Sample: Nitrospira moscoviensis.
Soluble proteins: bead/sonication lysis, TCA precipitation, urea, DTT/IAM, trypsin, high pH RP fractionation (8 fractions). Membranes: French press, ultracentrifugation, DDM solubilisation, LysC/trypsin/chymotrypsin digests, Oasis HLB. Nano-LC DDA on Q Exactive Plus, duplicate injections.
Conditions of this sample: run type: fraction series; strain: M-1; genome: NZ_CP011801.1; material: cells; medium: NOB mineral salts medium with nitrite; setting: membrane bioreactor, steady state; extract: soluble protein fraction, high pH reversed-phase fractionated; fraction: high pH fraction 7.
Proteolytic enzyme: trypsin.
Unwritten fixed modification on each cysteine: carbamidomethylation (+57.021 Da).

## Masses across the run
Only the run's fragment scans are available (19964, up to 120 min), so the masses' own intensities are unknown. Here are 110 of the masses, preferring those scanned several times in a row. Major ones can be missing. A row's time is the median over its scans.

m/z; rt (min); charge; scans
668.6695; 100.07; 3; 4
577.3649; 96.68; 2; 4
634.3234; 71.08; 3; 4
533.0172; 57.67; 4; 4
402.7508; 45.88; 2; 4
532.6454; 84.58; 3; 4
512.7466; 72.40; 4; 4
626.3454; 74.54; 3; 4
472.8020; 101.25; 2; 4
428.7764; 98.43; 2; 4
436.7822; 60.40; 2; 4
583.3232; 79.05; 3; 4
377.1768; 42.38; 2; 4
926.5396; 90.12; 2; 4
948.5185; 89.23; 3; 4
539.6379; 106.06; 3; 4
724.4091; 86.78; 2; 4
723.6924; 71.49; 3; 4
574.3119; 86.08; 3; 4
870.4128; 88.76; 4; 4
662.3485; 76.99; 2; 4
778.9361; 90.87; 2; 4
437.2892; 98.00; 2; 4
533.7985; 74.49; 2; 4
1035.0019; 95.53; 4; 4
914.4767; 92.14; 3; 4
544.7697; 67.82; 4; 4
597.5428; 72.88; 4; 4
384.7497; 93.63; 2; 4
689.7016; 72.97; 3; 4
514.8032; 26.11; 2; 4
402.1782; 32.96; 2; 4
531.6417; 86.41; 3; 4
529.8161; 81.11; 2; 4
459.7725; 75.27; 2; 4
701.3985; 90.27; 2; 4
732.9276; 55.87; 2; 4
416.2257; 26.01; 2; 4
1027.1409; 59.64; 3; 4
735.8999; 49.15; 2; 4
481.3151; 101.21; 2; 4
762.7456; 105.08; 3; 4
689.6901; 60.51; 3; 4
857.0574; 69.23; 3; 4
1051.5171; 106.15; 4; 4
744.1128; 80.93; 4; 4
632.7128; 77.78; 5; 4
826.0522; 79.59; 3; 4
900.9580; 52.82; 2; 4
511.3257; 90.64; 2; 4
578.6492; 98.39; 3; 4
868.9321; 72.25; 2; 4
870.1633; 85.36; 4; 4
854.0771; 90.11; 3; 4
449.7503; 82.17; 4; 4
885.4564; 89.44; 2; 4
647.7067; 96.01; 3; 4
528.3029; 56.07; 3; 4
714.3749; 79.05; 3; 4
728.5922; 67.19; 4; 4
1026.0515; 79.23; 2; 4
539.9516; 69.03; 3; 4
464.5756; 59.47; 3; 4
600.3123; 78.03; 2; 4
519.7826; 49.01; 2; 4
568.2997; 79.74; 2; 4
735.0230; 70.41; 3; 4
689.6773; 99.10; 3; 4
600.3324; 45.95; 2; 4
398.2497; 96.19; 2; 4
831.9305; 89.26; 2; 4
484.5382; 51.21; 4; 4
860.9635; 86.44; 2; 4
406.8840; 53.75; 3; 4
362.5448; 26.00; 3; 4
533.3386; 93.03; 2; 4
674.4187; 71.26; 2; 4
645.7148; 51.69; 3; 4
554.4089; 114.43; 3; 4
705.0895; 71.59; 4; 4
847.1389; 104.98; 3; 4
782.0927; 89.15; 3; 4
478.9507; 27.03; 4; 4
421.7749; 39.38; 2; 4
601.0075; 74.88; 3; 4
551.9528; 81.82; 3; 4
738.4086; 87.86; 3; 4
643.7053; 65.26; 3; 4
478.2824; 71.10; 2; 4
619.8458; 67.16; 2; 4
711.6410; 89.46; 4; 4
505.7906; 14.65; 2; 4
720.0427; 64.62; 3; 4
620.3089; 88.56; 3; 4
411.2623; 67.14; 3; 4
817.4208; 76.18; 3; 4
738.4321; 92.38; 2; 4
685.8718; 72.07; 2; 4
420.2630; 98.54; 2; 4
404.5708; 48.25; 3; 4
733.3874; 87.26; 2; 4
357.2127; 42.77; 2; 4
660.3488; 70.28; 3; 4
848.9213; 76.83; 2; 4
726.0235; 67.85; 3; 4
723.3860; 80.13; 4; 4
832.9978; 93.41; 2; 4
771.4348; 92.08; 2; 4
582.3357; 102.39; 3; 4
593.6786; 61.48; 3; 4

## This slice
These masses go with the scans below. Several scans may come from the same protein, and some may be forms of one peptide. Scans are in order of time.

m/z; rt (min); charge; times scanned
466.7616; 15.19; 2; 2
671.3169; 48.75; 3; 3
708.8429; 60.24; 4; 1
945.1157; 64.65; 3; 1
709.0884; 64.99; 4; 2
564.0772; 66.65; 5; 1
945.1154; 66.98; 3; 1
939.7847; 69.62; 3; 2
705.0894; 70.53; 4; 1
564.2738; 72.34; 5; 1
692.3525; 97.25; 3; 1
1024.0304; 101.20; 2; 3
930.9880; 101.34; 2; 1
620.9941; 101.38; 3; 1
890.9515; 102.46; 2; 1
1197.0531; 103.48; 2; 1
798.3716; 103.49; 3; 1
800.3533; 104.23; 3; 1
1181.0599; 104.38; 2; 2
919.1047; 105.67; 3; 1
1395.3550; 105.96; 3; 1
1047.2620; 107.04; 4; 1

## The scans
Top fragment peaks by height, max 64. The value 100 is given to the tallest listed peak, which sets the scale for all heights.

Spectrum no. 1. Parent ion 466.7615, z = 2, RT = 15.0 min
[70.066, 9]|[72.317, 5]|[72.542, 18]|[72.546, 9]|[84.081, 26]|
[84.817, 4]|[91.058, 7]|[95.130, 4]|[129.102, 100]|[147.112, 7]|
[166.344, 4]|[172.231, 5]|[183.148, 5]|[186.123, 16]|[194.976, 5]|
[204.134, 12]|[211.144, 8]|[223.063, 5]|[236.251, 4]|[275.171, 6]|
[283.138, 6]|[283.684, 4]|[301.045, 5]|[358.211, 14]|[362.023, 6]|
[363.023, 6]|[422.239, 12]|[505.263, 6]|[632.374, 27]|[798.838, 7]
Interpretation: DGKPLFAGK
How sure: firm
Source protein: Glutamine synthetase (glnA, A0A0K2G9R8)
Peak annotations: y1 147.112, y2 204.134, y3 275.171, y4 422.239, y6 632.374, y1-H2O 129.102, y2-H2O 186.123, b3-H2O 283.138, int(PLF) 358.211, P immonium 70.066, K-NH3 immonium 84.081

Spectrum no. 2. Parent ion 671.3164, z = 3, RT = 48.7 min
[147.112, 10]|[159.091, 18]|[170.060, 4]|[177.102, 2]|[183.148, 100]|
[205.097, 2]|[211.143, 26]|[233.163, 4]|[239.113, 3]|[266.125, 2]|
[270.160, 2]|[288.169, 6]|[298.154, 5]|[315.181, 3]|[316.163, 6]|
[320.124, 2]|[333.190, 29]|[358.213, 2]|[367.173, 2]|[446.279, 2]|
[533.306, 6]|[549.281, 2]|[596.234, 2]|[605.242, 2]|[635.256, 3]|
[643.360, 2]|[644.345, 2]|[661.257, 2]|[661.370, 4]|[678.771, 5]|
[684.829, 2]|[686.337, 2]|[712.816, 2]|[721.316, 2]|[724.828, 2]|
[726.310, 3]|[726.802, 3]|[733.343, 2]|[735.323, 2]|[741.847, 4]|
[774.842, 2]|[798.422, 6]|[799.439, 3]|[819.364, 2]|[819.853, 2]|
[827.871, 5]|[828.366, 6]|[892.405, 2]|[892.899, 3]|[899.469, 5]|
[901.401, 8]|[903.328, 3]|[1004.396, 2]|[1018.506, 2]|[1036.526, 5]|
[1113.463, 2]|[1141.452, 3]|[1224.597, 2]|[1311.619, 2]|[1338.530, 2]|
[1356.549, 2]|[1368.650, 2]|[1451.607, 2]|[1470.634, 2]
Interpretation: PIFGDNGSGMHTHQSIWK
How sure: firm
Source protein: Glutamine synthetase (glnA, A0A0K2G9R8)
Peak annotations: y1 147.112, y2 333.190, y3 446.279, y4 533.306, y5 661.370, y6 798.422, y7 899.469, y8 1036.526, y10 1224.597, y11 1311.619, y12 1368.650, y12^2+ 684.829, y13^2+ 741.847, y15^2+ 827.871, y16^2+ 901.401, b2 211.143, b3 358.213, b11 1113.463, y2-H2O 315.181, y2-NH3 316.163, y5-H2O 643.360, y5-NH3 644.345, y8-H2O 1018.506, y15-NH3^2+ 819.364, y16-H2O^2+ 892.405, y16-NH3^2+ 892.899, b15-H2O^2+ 774.842, a2 183.148, int(FG-CO) 177.102, int(FG) 205.097, int(HT) 239.113, int(HQ) 266.125, int(FGD) 320.124, int(THQ) 367.173, W immonium 159.091, y15^2+ iso1 828.366

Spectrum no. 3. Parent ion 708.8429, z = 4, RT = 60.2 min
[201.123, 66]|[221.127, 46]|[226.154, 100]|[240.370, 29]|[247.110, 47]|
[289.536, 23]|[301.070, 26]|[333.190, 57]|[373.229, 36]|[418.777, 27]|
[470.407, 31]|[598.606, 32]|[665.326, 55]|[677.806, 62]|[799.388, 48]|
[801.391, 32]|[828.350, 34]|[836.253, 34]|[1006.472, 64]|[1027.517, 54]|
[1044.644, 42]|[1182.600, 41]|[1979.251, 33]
Interpretation: TVTFM[Oxidation]PKPIFGDNGSGMHTHQSIWK
How sure: tentative
Lower-ranked matches: TVTFMPKPIFGDNGSGM[Oxidation]HTHQSIWK (speculative)
Same sequence; the site is what is uncertain.
Source protein: Glutamine synthetase (glnA, A0A0K2G9R8), if the peptide is right
Peak annotations (best match): y2 333.190, y18^2+ 1006.472, b2 201.123

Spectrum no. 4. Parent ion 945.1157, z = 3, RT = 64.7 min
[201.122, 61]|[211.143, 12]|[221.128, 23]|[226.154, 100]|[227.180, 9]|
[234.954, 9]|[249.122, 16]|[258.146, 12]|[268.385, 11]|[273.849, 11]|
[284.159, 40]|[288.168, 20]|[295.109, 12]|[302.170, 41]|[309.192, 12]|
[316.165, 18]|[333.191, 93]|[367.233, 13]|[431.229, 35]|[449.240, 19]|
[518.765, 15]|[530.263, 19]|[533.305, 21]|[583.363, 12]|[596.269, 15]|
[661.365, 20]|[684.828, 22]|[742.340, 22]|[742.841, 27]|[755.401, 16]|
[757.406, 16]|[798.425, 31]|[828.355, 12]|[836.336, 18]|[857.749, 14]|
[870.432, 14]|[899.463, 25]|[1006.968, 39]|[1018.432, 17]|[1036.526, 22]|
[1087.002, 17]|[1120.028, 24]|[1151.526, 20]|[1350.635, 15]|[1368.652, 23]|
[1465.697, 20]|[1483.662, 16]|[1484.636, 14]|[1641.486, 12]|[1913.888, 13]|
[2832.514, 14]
Against scan 2, the neutral mass is about 821.40 Da heavier. Shared peaks include that scan's y2, y4, y5, y6, y7, y8, y12 and y12^2+.
Interpretation: TVTFM[Oxidation]PKPIFGDN[Deamidated]GSGMHTHQSIWK
How sure: firm
Source protein: Glutamine synthetase (glnA, A0A0K2G9R8)
Peak annotations: y2 333.191, y4 533.305, y5 661.365, y6 798.425, y7 899.463, y8 1036.526, y8^2+ 518.765, y12 1368.652, y12^2+ 684.828, y13 1483.662, y13^2+ 742.340, y15^2+ 828.355, y18^2+ 1006.968, b2 201.122, b3 302.170, b4 449.240, b5 596.269, b13 1465.697, b20^2+ 1087.002, y2-NH3 316.165, y12-H2O 1350.635, b3-H2O 284.159, b4-H2O 431.229, int(PI) 211.143, int(TF-CO) 221.128, int(PK) 226.154, int(TF) 249.122, int(FM[Oxidation]) 295.109, int(PIFGD) 530.263, y13^2+ iso1 742.841

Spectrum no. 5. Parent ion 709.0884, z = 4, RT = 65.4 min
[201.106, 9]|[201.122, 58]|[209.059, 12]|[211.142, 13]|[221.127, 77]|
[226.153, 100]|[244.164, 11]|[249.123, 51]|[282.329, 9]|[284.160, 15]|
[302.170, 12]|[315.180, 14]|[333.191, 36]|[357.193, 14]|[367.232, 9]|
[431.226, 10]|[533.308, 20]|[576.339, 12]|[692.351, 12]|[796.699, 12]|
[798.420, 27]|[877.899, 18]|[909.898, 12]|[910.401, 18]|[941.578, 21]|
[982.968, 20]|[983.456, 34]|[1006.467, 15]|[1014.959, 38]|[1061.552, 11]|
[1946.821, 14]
The same neutral mass as scan 4, in a different charge state. A modification may sit on another residue here, which would move the fragments between the two sites. Recurring here: that scan's b2, b3, y2, y4 and y6.
Interpretation: TVTFMPKPIFGDN[Deamidated]GSGM[Oxidation]HTHQSIWK
How sure: fair
Source protein: Glutamine synthetase (glnA, A0A0K2G9R8), if the peptide is right
Peak annotations: y2 333.191, y4 533.308, y6 798.420, y16^2+ 909.898, y18^2+ 1014.959, b2 201.122, b3 302.170, b22^3+ 796.699, y2-H2O 315.180, y16-CH4SO^2+ 877.899, y18-CH4SO^2+ 982.968, b3-H2O 284.160, b4-H2O 431.226, int(MPK) 357.193, y16^2+ iso1 910.401

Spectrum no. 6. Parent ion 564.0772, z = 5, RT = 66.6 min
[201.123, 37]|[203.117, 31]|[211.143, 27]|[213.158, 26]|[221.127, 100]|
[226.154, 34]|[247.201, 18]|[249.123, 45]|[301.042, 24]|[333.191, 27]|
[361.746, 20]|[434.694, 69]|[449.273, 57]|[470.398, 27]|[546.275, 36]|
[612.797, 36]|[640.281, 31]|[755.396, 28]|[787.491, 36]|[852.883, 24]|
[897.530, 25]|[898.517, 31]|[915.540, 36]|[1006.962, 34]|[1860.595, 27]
Interpretation: TVTFMPKPIFGDNGSGMHTHQSIWK
How sure: tentative
Source protein: Glutamine synthetase (glnA, A0A0K2G9R8), if the peptide is right
Peak annotations: y2 333.191, y10^2+ 612.797, b2 201.123

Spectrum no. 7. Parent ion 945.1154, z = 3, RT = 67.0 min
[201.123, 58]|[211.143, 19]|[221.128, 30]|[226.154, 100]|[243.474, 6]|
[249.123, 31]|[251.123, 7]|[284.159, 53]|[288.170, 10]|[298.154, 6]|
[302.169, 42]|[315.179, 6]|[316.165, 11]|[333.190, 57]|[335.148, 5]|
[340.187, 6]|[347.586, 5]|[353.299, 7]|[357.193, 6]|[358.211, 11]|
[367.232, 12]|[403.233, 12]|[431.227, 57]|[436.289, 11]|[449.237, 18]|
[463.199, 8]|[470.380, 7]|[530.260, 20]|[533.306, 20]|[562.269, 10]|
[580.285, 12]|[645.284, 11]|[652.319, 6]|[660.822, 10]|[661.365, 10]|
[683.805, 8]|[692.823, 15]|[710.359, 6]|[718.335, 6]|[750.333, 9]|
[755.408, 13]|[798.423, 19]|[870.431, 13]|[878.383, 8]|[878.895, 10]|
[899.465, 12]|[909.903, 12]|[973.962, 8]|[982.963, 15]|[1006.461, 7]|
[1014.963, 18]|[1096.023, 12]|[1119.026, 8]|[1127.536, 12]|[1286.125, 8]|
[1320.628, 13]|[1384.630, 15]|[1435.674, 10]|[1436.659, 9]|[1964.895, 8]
Same precursor as scan 4, but 2 min later. A modification may sit on another residue here, which would move the fragments between the two sites. Recurring here: scan 4's b2, b3, b4, y2, y4, y5, y6 and y7.
Interpretation: TVTFMPKPIFGDN[Deamidated]GSGM[Oxidation]HTHQSIWK
How sure: firm
Source protein: Glutamine synthetase (glnA, A0A0K2G9R8)
Peak annotations: y2 333.190, y4 533.306, y5 661.365, y6 798.423, y7 899.465, y12 1384.630, y12^2+ 692.823, y13^2+ 750.333, y16^2+ 909.903, y18^2+ 1014.963, y20^2+ 1127.536, b2 201.123, b3 302.169, b4 449.237, y2-H2O 315.179, y2-NH3 316.165, y12-CH4SO^2+ 660.822, y13-CH4SO 1435.674, y13-CH4SO^2+ 718.335, y18-CH4SO^2+ 982.963, y20-NH3^2+ 1119.026, b3-H2O 284.159, b4-H2O 431.227, b5-H2O 562.269, int(PI) 211.143, int(TF-CO) 221.128, int(PK) 226.154, int(TF) 249.123, int(MPK) 357.193, int(PIF) 358.211, int(PKPI) 436.289, int(PIFGD) 530.260, int(PIFGDN[Deamidated]) 645.284

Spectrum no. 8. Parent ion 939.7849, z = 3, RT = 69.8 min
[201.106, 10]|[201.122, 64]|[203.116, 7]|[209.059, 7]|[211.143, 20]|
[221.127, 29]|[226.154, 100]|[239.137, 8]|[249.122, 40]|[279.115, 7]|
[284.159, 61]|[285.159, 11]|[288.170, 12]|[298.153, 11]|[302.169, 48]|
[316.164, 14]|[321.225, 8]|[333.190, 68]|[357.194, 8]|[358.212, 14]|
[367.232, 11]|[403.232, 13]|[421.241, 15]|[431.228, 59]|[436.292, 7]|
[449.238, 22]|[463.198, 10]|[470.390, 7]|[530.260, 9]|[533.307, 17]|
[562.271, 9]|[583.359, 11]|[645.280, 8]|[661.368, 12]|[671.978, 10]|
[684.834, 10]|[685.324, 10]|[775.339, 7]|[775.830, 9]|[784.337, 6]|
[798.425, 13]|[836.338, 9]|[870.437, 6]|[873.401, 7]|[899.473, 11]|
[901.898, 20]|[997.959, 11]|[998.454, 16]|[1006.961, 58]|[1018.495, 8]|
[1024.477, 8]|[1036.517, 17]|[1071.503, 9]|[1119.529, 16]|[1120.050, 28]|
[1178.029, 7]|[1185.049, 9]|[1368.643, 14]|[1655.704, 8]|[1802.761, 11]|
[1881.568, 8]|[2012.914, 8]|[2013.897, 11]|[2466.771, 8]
Compared with scan 7, this peptide measures about 15.99 Da lighter. The peaks in common include that scan's b2, b3, b4, y2, y4, y5, y6 and y7. Shifted by that mass, divided by the ion's charge: that scan's y12 to 1368.643, y12^2+ to 684.834, y16^2+ to 901.898, y18^2+ to 1006.961, y20^2+ to 1119.529.
Interpretation: TVTFMPKPIFGDN[Deamidated]GSGMHTHQSIWK
How sure: good
Source protein: Glutamine synthetase (glnA, A0A0K2G9R8)
Peak annotations: y2 333.190, y4 533.307, y5 661.368, y6 798.425, y7 899.473, y8 1036.517, y12 1368.643, y12^2+ 684.834, y15 1655.704, y16 1802.761, y16^2+ 901.898, y18 2012.914, y18^2+ 1006.961, y20^2+ 1119.529, y21^2+ 1185.049, b2 201.122, b3 302.169, b4 449.238, y2-NH3 316.164, y18-H2O^2+ 997.959, y18-NH3^2+ 998.454, b3-H2O 284.159, b4-H2O 431.228, b5-H2O 562.271, b22-NH3^2+ 1178.029, a4 421.241, int(PI) 211.143, int(TF-CO) 221.127, int(PK) 226.154, int(TF) 249.122, int(FM) 279.115, int(MPK) 357.194, int(PIF) 358.212, int(PKPI) 436.292, int(PIFGD) 530.260, int(PKPIF) 583.359, int(PIFGDN[Deamidated]) 645.280

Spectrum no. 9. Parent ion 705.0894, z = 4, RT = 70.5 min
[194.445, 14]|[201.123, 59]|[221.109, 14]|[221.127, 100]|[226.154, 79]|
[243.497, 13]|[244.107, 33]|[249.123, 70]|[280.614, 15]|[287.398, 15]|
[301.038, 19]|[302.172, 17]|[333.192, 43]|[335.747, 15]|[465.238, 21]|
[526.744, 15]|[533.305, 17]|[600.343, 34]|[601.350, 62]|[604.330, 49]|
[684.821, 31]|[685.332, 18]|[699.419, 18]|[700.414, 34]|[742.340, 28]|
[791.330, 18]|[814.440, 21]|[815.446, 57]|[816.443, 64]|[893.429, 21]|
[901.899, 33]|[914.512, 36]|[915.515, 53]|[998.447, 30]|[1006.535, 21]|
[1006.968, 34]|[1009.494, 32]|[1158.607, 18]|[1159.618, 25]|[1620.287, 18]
Same neutral mass as scan 8, at another charge. Recurring here: scan 8's b2, b3, y2, y4, y12^2+, y16^2+ and y18^2+.
Interpretation: TVTFMPKPIFGDN[Deamidated]GSGMHTHQSIWK
How sure: good
Source protein: Glutamine synthetase (glnA, A0A0K2G9R8)
Peak annotations: y2 333.192, y4 533.305, y12^2+ 684.821, y13^2+ 742.340, y16^2+ 901.899, y18^2+ 1006.968, b2 201.123, b3 302.172, y18-NH3^2+ 998.447

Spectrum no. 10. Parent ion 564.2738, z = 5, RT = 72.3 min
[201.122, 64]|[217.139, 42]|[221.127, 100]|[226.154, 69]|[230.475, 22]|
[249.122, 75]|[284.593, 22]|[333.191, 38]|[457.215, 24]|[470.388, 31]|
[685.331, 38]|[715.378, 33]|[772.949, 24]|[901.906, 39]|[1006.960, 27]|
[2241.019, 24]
Same neutral mass as scan 8, at another charge, but 3 min later. The peaks in common include scan 8's b2, y2, y16^2+ and y18^2+.
Interpretation: TVTFMPKPIFGDN[Deamidated]GSGMHTHQSIWK
How sure: tentative
Lower-ranked matches: TVTFMPKPIFGDNGSGMHTHQ[Deamidated]SIWK (speculative)
Same sequence; the site is what is uncertain.
Source protein: Glutamine synthetase (glnA, A0A0K2G9R8), if the peptide is right
Peak annotations (best match): y2 333.191, y16^2+ 901.906, y18^2+ 1006.960, b2 201.122

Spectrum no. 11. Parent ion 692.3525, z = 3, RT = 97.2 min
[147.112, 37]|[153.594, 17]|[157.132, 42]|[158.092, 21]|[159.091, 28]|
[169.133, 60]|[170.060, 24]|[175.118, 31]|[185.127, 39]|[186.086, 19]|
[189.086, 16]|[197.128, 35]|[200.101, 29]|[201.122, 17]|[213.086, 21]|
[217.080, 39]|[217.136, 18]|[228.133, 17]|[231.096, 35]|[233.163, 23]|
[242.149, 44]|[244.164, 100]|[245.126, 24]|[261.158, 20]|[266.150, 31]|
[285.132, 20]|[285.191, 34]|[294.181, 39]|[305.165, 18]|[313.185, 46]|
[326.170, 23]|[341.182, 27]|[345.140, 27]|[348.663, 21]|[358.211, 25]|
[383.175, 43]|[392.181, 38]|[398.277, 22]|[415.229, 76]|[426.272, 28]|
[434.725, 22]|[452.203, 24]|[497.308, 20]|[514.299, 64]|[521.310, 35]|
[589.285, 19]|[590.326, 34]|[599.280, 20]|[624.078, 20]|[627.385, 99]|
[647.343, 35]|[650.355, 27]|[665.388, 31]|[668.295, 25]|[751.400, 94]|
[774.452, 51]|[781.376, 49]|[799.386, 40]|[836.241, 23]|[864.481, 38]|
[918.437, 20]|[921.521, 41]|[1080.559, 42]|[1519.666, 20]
Interpretation: WQHFSIPVSELTENLFK
How sure: firm
Source protein: Glutamine synthetase (glnA, A0A0K2G9R8)
Peak annotations: y1 147.112, y2 294.181, y4 521.310, y4^2+ 261.158, y5 650.355, y6 751.400, y7 864.481, y9 1080.559, y10^2+ 590.326, b3 452.203, b4 599.280, b6 799.386, b5-H2O 668.295, b6-H2O 781.376, int(TEN) 345.140, W immonium 159.091

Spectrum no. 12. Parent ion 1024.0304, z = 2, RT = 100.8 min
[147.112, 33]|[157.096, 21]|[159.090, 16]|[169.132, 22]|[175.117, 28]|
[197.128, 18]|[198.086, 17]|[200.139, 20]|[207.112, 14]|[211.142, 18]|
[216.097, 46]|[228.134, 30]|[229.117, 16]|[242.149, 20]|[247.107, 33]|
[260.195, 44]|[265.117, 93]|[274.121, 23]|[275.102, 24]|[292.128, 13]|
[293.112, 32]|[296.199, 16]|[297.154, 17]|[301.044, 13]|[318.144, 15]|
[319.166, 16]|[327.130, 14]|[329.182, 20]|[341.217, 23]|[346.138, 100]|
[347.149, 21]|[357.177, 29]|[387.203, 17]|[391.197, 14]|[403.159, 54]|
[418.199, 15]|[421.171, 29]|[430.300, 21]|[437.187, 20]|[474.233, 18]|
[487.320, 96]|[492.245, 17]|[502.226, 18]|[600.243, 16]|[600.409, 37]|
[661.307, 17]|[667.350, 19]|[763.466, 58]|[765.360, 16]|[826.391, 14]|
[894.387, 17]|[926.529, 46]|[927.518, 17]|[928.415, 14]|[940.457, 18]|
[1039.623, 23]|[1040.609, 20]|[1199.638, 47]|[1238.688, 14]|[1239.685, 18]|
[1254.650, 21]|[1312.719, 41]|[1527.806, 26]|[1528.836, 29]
Interpretation: EYAGVSQLCLYYIGGILK
How sure: firm
Source protein: Glutamine synthetase (glnA, A0A0K2G9R8)
Peak annotations: y1 147.112, y2 260.195, y4 430.300, y5 487.320, y6 600.409, y7 763.466, y8 926.529, y10 1199.638, y11 1312.719, y13 1527.806, b2 293.112, b4 421.171, b2-H2O 275.102, b3-H2O 346.138, b4-H2O 403.159, b5-H2O 502.226, a2 265.117, int(GV) 157.096, int(SQ-H2O) 198.086, int(SQ) 216.097, int(AGV) 228.134, int(QL) 242.149, int(LC) 274.121, int(YAG) 292.128, int(YY) 327.130, int(SQL) 329.182, int(IGGI) 341.217, int(LCL) 387.203, int(YAGV) 391.197, int(CLYY) 600.243

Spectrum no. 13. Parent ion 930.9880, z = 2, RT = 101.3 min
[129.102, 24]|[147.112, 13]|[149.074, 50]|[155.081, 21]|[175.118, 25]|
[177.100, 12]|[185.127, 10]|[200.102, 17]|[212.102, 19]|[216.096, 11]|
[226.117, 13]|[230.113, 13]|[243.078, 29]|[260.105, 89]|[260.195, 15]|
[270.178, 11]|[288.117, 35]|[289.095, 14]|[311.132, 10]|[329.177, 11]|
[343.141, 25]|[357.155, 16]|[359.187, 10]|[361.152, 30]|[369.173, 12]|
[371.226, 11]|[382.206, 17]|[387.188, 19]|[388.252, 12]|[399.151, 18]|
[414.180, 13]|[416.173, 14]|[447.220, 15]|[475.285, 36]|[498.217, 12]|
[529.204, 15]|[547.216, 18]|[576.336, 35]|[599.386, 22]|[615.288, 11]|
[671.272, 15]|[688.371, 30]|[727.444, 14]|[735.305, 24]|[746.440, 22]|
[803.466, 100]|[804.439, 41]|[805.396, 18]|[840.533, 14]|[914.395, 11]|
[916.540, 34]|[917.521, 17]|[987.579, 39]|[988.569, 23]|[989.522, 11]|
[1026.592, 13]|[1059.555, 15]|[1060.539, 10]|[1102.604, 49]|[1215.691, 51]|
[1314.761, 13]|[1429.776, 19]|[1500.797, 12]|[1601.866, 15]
Interpretation: MQTADVLDAIGGLTSQLK
How sure: firm
Source protein: Uncharacterized protein (NITMOv2_0303, A0A0K2G6Z0)
Peak annotations: y1 147.112, y2 260.195, y3 388.252, y4 475.285, y5 576.336, y7 746.440, y8 803.466, y9 916.540, y10 987.579, y11 1102.604, y12 1215.691, y13 1314.761, y14 1429.776, y16 1601.866, b2 260.105, b3 361.152, b5 547.216, y1-H2O 129.102, y3-NH3 371.226, b2-NH3 243.078, b3-H2O 343.141, b4-H2O 414.180, b5-H2O 529.204, int(AI) 185.127, int(QT-H2O) 212.102, int(SQ) 216.096, int(QT) 230.113, int(TAD) 288.117, int(TADV) 387.188, int(QTAD) 416.173

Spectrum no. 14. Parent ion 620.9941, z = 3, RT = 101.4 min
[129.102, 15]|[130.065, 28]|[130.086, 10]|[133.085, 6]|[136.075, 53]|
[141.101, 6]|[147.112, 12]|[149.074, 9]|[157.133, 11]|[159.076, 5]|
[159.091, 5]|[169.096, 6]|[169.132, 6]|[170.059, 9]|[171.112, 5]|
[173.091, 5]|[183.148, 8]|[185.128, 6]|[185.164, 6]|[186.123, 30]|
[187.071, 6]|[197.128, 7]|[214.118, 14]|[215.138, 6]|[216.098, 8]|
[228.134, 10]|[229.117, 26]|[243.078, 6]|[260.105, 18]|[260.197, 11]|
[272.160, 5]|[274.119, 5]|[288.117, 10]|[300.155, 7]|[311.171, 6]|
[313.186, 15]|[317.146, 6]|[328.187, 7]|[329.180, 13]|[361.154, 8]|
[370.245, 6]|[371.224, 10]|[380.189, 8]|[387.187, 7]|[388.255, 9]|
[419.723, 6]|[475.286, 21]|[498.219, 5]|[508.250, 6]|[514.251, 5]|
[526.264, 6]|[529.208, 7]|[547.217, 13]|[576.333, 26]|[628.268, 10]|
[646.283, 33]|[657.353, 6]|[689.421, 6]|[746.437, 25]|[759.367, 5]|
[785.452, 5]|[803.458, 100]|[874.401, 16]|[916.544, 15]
Same neutral mass as scan 13, at another charge and at about the same time. Shared peaks include that scan's y1, y2, y3, y4, y5, y7, y8 and y9.
Interpretation: MQTADVLDAIGGLTSQLK
How sure: firm
Source protein: Uncharacterized protein (NITMOv2_0303, A0A0K2G6Z0)
Peak annotations: y1 147.112, y2 260.197, y3 388.255, y4 475.286, y5 576.333, y6 689.421, y7 746.437, y8 803.458, y9 916.544, b2 260.105, b3 361.154, b5 547.217, b6 646.283, b7 759.367, b8 874.401, y1-H2O 129.102, y1-NH3 130.086, y3-H2O 370.245, y3-NH3 371.224, y8-H2O 785.452, b2-NH3 243.078, b5-H2O 529.208, b6-H2O 628.268, int(AI-CO) 157.133, int(AD-CO) 159.076, int(IG) 171.112, int(TA) 173.091, int(AI) 185.128, int(AD) 187.071, int(LT-H2O) 197.128, int(LT) 215.138, int(SQ) 216.098, int(IGG) 228.134, int(LD) 229.117, int(GLT) 272.160, int(TAD) 288.117, int(LDA) 300.155, int(SQL-H2O) 311.171, int(TSQ) 317.146, int(DVL) 328.187, int(SQL) 329.180, int(TADV) 387.187

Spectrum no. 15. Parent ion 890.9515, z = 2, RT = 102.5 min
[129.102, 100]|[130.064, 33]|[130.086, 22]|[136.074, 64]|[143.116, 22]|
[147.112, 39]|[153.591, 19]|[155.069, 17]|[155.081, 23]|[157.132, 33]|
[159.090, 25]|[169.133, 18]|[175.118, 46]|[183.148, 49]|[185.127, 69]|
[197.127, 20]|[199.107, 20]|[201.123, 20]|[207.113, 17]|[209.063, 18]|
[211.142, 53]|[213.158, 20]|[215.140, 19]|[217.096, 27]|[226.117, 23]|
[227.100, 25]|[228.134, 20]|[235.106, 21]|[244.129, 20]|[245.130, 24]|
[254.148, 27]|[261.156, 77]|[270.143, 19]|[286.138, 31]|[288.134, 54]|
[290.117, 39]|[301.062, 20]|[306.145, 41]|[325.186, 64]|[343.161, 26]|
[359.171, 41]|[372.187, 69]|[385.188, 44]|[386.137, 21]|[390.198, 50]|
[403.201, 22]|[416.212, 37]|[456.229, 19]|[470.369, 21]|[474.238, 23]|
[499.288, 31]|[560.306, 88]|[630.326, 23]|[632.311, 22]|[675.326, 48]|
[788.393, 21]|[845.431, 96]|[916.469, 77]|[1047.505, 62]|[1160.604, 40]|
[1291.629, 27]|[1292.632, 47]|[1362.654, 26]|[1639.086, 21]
Interpretation: LAFSAMLMAGLDGIENK
How sure: firm
Source protein: Glutamine synthetase (glnA, A0A0K2G9R8)
Peak annotations: y1 147.112, y2 261.156, y3 390.198, y5 560.306, y6 675.326, y8 845.431, y9 916.469, y10 1047.505, y11 1160.604, y12 1291.629, y13 1362.654, b2 185.127, y1-H2O 129.102, y1-NH3 130.086, y2-NH3 244.129, y3-H2O 372.187, a2 157.132, int(GLD) 286.138, int(AFS-H2O) 288.134, int(SAM) 290.117, int(AFS) 306.145, int(GLDG) 343.161, int(SAML) 403.201

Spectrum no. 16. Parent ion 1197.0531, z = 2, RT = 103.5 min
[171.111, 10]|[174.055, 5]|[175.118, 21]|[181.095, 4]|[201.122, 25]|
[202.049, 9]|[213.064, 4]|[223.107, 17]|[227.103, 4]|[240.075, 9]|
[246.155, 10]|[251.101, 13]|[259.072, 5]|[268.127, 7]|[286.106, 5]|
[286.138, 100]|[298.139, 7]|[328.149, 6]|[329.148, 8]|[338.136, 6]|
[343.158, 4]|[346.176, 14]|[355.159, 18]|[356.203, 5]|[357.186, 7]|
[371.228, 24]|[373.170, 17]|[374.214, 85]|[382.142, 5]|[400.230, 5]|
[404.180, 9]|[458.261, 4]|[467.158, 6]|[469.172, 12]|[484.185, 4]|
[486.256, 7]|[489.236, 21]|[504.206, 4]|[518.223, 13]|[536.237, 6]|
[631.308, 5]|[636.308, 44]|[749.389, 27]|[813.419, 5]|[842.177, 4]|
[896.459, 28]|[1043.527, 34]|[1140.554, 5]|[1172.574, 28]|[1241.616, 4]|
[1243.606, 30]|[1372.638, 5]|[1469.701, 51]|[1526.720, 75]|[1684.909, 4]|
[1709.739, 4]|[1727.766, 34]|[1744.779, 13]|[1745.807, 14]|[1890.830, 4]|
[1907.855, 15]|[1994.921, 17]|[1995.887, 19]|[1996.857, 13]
Interpretation: LGDISYW[Dioxidation]GPEAEFFIFDQAR
How sure: fair
Lower-ranked matches: LGDSIYW[Dioxidation]GPEAEFFIFDQAR (speculative)
The peaks leave doubt about the order of one residue pair.
Source protein: Glutamine synthetase (glnA, A0A0K2G9R8), if the peptide is right
Peak annotations (best match): y1 175.118, y2 246.155, y3 374.214, y4 489.236, y5 636.308, y6 749.389, y7 896.459, y8 1043.527, y9 1172.574, y10 1243.606, y11 1372.638, y12 1469.701, y13 1526.720, y14 1744.779, y15 1907.855, b2 171.111, b3 286.138, b5 486.256, y3-H2O 356.203, y3-NH3 357.186, y14-NH3 1727.766, y15-NH3 1890.830, b3-H2O 268.127, b6-H2O 631.308, a5 458.261, int(IS) 201.122, int(SY-CO) 223.107, int(PE) 227.103, int(SY) 251.101, int(PEA) 298.139, int(GPEA) 355.159, int(GDIS) 373.170, int(SYW[Dioxidation]) 469.172

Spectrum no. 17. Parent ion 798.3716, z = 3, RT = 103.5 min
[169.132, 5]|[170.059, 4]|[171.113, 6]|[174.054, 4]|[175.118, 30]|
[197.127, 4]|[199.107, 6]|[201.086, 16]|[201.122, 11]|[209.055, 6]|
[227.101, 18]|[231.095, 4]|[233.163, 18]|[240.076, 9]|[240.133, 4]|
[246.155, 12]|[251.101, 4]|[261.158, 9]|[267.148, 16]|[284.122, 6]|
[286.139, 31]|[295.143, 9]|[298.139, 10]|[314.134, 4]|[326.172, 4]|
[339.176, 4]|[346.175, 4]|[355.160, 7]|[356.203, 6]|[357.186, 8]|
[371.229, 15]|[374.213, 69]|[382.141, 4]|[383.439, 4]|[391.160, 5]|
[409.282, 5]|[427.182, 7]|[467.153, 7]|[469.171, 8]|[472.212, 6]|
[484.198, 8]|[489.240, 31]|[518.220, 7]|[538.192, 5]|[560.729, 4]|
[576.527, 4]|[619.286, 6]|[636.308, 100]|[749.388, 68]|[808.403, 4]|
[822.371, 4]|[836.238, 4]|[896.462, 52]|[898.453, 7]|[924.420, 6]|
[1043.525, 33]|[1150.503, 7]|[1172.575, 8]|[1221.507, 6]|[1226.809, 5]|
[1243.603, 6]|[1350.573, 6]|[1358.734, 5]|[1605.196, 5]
Interpretation: LGDISYW[Dioxidation]GPEAEFFIFDQAR
How sure: fair
Source protein: Glutamine synthetase (glnA, A0A0K2G9R8), if the peptide is right
Peak annotations: y1 175.118, y2 246.155, y3 374.213, y4 489.240, y5 636.308, y6 749.388, y7 896.462, y8 1043.525, y9 1172.575, y10 1243.603, b2 171.113, b3 286.139, b10 1150.503, b12 1350.573, y3-H2O 356.203, y3-NH3 357.186, y4-NH3 472.212, y5-NH3 619.286, int(PE-CO) 199.107, int(EA) 201.086, int(IS) 201.122, int(PE) 227.101, int(FI-CO) 233.163, int(SY) 251.101, int(FI) 261.158, int(FF-CO) 267.148, int(GPE) 284.122, int(FF) 295.143, int(PEA) 298.139, int(GPEA) 355.160, int(YW[Dioxidation]) 382.141, int(FDQ) 391.160, int(PEAE) 427.182, int(SYW[Dioxidation]) 469.171

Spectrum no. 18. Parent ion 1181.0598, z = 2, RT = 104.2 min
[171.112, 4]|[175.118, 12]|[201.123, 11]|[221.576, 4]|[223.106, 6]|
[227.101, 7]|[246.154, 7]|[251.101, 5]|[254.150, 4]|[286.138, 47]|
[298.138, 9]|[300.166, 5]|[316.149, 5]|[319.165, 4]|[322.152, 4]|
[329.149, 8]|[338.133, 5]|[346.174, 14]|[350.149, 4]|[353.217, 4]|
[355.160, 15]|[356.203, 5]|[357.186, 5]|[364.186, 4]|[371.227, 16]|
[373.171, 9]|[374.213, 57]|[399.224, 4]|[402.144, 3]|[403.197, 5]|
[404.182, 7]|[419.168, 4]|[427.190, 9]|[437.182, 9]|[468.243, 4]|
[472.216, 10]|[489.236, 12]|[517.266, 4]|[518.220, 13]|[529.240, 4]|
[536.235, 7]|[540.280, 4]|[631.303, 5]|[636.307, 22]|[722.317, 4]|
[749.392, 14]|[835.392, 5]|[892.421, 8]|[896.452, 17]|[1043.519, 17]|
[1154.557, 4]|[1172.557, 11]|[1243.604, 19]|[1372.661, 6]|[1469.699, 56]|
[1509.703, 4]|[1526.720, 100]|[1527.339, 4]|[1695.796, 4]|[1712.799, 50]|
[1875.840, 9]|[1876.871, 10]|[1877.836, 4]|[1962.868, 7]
Interpretation: LGDISYWGPEAEFFIFDQAR
How sure: firm
Source protein: Glutamine synthetase (glnA, A0A0K2G9R8)
Peak annotations: y1 175.118, y2 246.154, y3 374.213, y4 489.236, y5 636.307, y6 749.392, y7 896.452, y8 1043.519, y9 1172.557, y10 1243.604, y11 1372.661, y12 1469.699, y13 1526.720, y14 1712.799, y15 1875.840, y16 1962.868, b2 171.112, b3 286.138, b4 399.224, b7 835.392, b8 892.421, y3-H2O 356.203, y3-NH3 357.186, y4-NH3 472.216, y9-H2O 1154.557, y13-NH3 1509.703, y14-NH3 1695.796, b5-H2O 468.243, b6-H2O 631.303, a4 371.227, int(IS) 201.123, int(SY-CO) 223.106, int(PE) 227.101, int(SY) 251.101, int(PEA) 298.138, int(DIS) 316.149, int(YW-CO) 322.152, int(ISY-H2O) 346.174, int(YW) 350.149, int(GPEA) 355.160, int(ISY) 364.186, int(GDIS) 373.171, int(SYW-H2O) 419.168, int(SYW) 437.182

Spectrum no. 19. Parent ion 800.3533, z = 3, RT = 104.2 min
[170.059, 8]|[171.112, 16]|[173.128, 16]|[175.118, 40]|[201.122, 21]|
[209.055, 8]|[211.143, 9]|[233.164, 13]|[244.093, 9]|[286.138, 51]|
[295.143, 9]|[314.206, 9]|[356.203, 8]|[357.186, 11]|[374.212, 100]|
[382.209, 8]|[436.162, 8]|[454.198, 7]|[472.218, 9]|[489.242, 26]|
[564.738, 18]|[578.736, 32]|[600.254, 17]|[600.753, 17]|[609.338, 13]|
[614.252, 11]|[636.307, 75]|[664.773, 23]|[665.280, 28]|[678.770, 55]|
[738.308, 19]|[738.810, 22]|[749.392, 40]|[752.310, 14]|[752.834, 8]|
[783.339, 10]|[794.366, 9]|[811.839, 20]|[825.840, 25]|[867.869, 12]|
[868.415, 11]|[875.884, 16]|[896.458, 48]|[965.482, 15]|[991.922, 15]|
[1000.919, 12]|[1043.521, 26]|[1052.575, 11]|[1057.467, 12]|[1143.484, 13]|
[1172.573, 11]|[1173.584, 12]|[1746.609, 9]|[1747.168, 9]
Against scan 18, the neutral mass is about 37.93 Da heavier. The peaks in common include scan 18's y1, y3, y4, y5, y6, y7, y8 and y9.
Interpretation: LGDISYWGPEAEFFIFDQAR + a calcium ion in place of two protons (+37.947 Da) (site open)
How sure: good
Source protein: Glutamine synthetase (glnA, A0A0K2G9R8)
Peak annotations: y1 175.118, y3 374.212, y4 489.242, y5 636.307, y6 749.392, y7 896.458, y8 1043.521, y9 1172.573, y14^2+ 875.884, y16^2+ 1000.919, y17^2+ 1057.467, y19^2+ 1143.484, b2 171.112, b3 286.138, y3-H2O 356.203, y3-NH3 357.186, y4-NH3 472.218, y16-H2O^2+ 991.922, int(IS-CO) 173.128, int(IS) 201.122, int(DQ) 244.093, int(FF) 295.143, y9 iso1 1173.584

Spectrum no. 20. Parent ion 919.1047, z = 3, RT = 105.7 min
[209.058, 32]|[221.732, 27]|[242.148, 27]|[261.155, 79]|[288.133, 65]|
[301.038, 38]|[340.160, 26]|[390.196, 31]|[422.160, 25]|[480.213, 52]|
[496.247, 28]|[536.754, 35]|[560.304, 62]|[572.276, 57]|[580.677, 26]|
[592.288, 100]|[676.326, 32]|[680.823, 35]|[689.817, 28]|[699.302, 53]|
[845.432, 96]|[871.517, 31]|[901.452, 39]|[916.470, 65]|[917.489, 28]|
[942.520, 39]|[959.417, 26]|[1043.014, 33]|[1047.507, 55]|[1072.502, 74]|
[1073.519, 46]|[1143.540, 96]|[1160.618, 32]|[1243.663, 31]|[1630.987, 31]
Against scan 15, this peptide measures about 974.40 Da heavier. Recurring here: scan 15's y2, y3, y5, y8, y9 and y10.
Interpretation: FPDPGANPYLAFSAM[Oxidation]LMAGLDGIENK
How sure: good
Source protein: Glutamine synthetase (glnA, A0A0K2G9R8)
Peak annotations: y2 261.155, y3 390.196, y5 560.304, y8 845.432, y9 916.470, y10 1047.507, b7 699.302, b9 959.417, b10 1072.502, b11 1143.540, y13-H2O^2+ 680.823, int(AGL) 242.148, int(PGAN) 340.160

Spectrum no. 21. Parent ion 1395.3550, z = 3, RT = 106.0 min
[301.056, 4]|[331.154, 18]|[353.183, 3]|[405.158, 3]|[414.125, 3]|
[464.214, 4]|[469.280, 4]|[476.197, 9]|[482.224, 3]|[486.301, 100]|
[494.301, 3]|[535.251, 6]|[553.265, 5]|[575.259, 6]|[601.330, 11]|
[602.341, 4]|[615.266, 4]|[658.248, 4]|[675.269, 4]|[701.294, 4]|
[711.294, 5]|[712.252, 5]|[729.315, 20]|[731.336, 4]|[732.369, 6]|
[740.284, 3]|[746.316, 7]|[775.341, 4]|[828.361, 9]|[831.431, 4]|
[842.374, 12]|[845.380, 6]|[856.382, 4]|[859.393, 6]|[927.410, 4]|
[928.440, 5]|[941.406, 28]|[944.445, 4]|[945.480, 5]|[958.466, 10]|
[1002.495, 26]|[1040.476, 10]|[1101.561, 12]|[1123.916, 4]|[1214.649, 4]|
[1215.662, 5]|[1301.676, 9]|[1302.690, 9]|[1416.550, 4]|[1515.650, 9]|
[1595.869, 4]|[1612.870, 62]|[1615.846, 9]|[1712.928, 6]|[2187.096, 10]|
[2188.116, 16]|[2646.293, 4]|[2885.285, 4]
Interpretation: AINNSDMLVVPDPATACLDPFCAVPTLSLVGNVMDPITR
How sure: good
Source protein: Glutamine synthetase (glnA, A0A0K2G9R8)
Peak annotations: y4 486.301, y5 601.330, y6 732.369, y7 831.431, y8 945.480, y9 1002.495, y10 1101.561, y11 1214.649, y12 1301.676, y15 1612.870, y20 2187.096, y24 2646.293, b6 615.266, b7 746.316, b8 859.393, b9 958.466, y4-NH3 469.280, y8-NH3 928.440, y15-NH3 1595.869, b5-H2O 482.224, b8-NH3 842.374, int(PFC) 405.158, int(PFCA) 476.197, int(PFCAV) 575.259, y11 iso1 1215.662, y12 iso1 1302.690, y20 iso1 2188.116

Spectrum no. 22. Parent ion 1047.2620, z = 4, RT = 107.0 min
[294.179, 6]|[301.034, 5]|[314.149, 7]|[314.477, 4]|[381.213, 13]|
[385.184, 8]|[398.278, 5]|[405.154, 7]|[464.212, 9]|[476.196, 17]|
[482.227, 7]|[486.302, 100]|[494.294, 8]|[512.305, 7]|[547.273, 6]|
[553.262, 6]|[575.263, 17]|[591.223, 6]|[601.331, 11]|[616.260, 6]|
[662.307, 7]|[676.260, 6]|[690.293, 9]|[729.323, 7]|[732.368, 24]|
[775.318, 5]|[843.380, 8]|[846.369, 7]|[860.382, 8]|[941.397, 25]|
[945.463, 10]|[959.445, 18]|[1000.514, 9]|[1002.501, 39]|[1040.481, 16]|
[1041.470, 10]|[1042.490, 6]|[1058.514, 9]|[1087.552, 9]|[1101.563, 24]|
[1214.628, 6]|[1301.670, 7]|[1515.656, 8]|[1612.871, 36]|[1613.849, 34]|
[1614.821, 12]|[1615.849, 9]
Interpretation: AINN[Deamidated]SDMLVVPDPATACLDPFCAVPTLSLVGNVMDPITR with an M+1 precursor
How sure: tentative
Lower-ranked matches: AIN[Deamidated]NSDMLVVPDPATACLDPFCAVPTLSLVGNVMDPITR with an M+1 precursor (tentative)
Source protein: Glutamine synthetase (glnA, A0A0K2G9R8)
Peak annotations (best match): y4 486.302, y5 601.331, y6 732.368, y9 1002.501, y10 1101.563, y12 1301.670, y15 1612.871, b6 616.260, b8 860.382, b9 959.445, b10 1058.514, int(PFCA) 476.196, int(PDPAT) 482.227, int(PTLSL) 512.305, int(PDPATA) 553.262, int(PFCAV) 575.263

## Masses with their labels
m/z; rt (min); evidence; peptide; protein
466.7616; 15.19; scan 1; DGKPLFAGK; glnA
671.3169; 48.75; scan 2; PIFGDNGSGMHTHQSIWK; glnA
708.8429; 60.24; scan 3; TVTFM[Oxidation]PKPIFGDNGSGMHTHQSIWK (uncertain); glnA, if the peptide is right
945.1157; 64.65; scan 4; TVTFM[Oxidation]PKPIFGDN[Deamidated]GSGMHTHQSIWK; glnA
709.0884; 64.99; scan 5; TVTFMPKPIFGDN[Deamidated]GSGM[Oxidation]HTHQSIWK (uncertain); glnA, if the peptide is right
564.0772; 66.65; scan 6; TVTFMPKPIFGDNGSGMHTHQSIWK (uncertain); glnA, if the peptide is right
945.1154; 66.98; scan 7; TVTFMPKPIFGDN[Deamidated]GSGM[Oxidation]HTHQSIWK; glnA
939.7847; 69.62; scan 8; TVTFMPKPIFGDN[Deamidated]GSGMHTHQSIWK; glnA
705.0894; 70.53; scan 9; TVTFMPKPIFGDN[Deamidated]GSGMHTHQSIWK; glnA
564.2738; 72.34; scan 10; TVTFMPKPIFGDN[Deamidated]GSGMHTHQSIWK (uncertain); glnA, if the peptide is right
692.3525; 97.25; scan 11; WQHFSIPVSELTENLFK; glnA
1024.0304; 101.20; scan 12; EYAGVSQLCLYYIGGILK; glnA
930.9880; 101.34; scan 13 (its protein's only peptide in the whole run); MQTADVLDAIGGLTSQLK; Uncharacterized protein (A0A0K2G6Z0) (rests on one peptide)
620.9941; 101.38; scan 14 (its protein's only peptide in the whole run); MQTADVLDAIGGLTSQLK; Uncharacterized protein (A0A0K2G6Z0) (rests on one peptide)
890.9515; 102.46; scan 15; LAFSAMLMAGLDGIENK; glnA
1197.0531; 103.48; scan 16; LGDISYW[Dioxidation]GPEAEFFIFDQAR (uncertain); glnA, if the peptide is right
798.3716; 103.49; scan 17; LGDISYW[Dioxidation]GPEAEFFIFDQAR (uncertain); glnA, if the peptide is right
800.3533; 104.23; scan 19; LGDISYWGPEAEFFIFDQAR and a calcium ion in place of two protons (+37.947 Da), position not fixed by the fragments; glnA
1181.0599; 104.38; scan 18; LGDISYWGPEAEFFIFDQAR; glnA
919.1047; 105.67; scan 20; FPDPGANPYLAFSAM[Oxidation]LMAGLDGIENK; glnA
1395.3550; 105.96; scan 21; AINNSDMLVVPDPATACLDPFCAVPTLSLVGNVMDPITR; glnA
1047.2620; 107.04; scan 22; AINN[Deamidated]SDMLVVPDPATACLDPFCAVPTLSLVGNVMDPITR with an M+1 precursor (uncertain); glnA

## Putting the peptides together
- Scans 1, 2, 4, 7, 8, 9, 11, 12, 15, 18, 19, 20, 21 and 22: 9 peptides of Glutamine synthetase (glnA, A0A0K2G9R8). These scans cover residues 29-45, 60-98, 121-140, 251-302 and 360-385 of its 469 residues. Scans 3, 5, 6, 10, 16 and 17 may belong here too.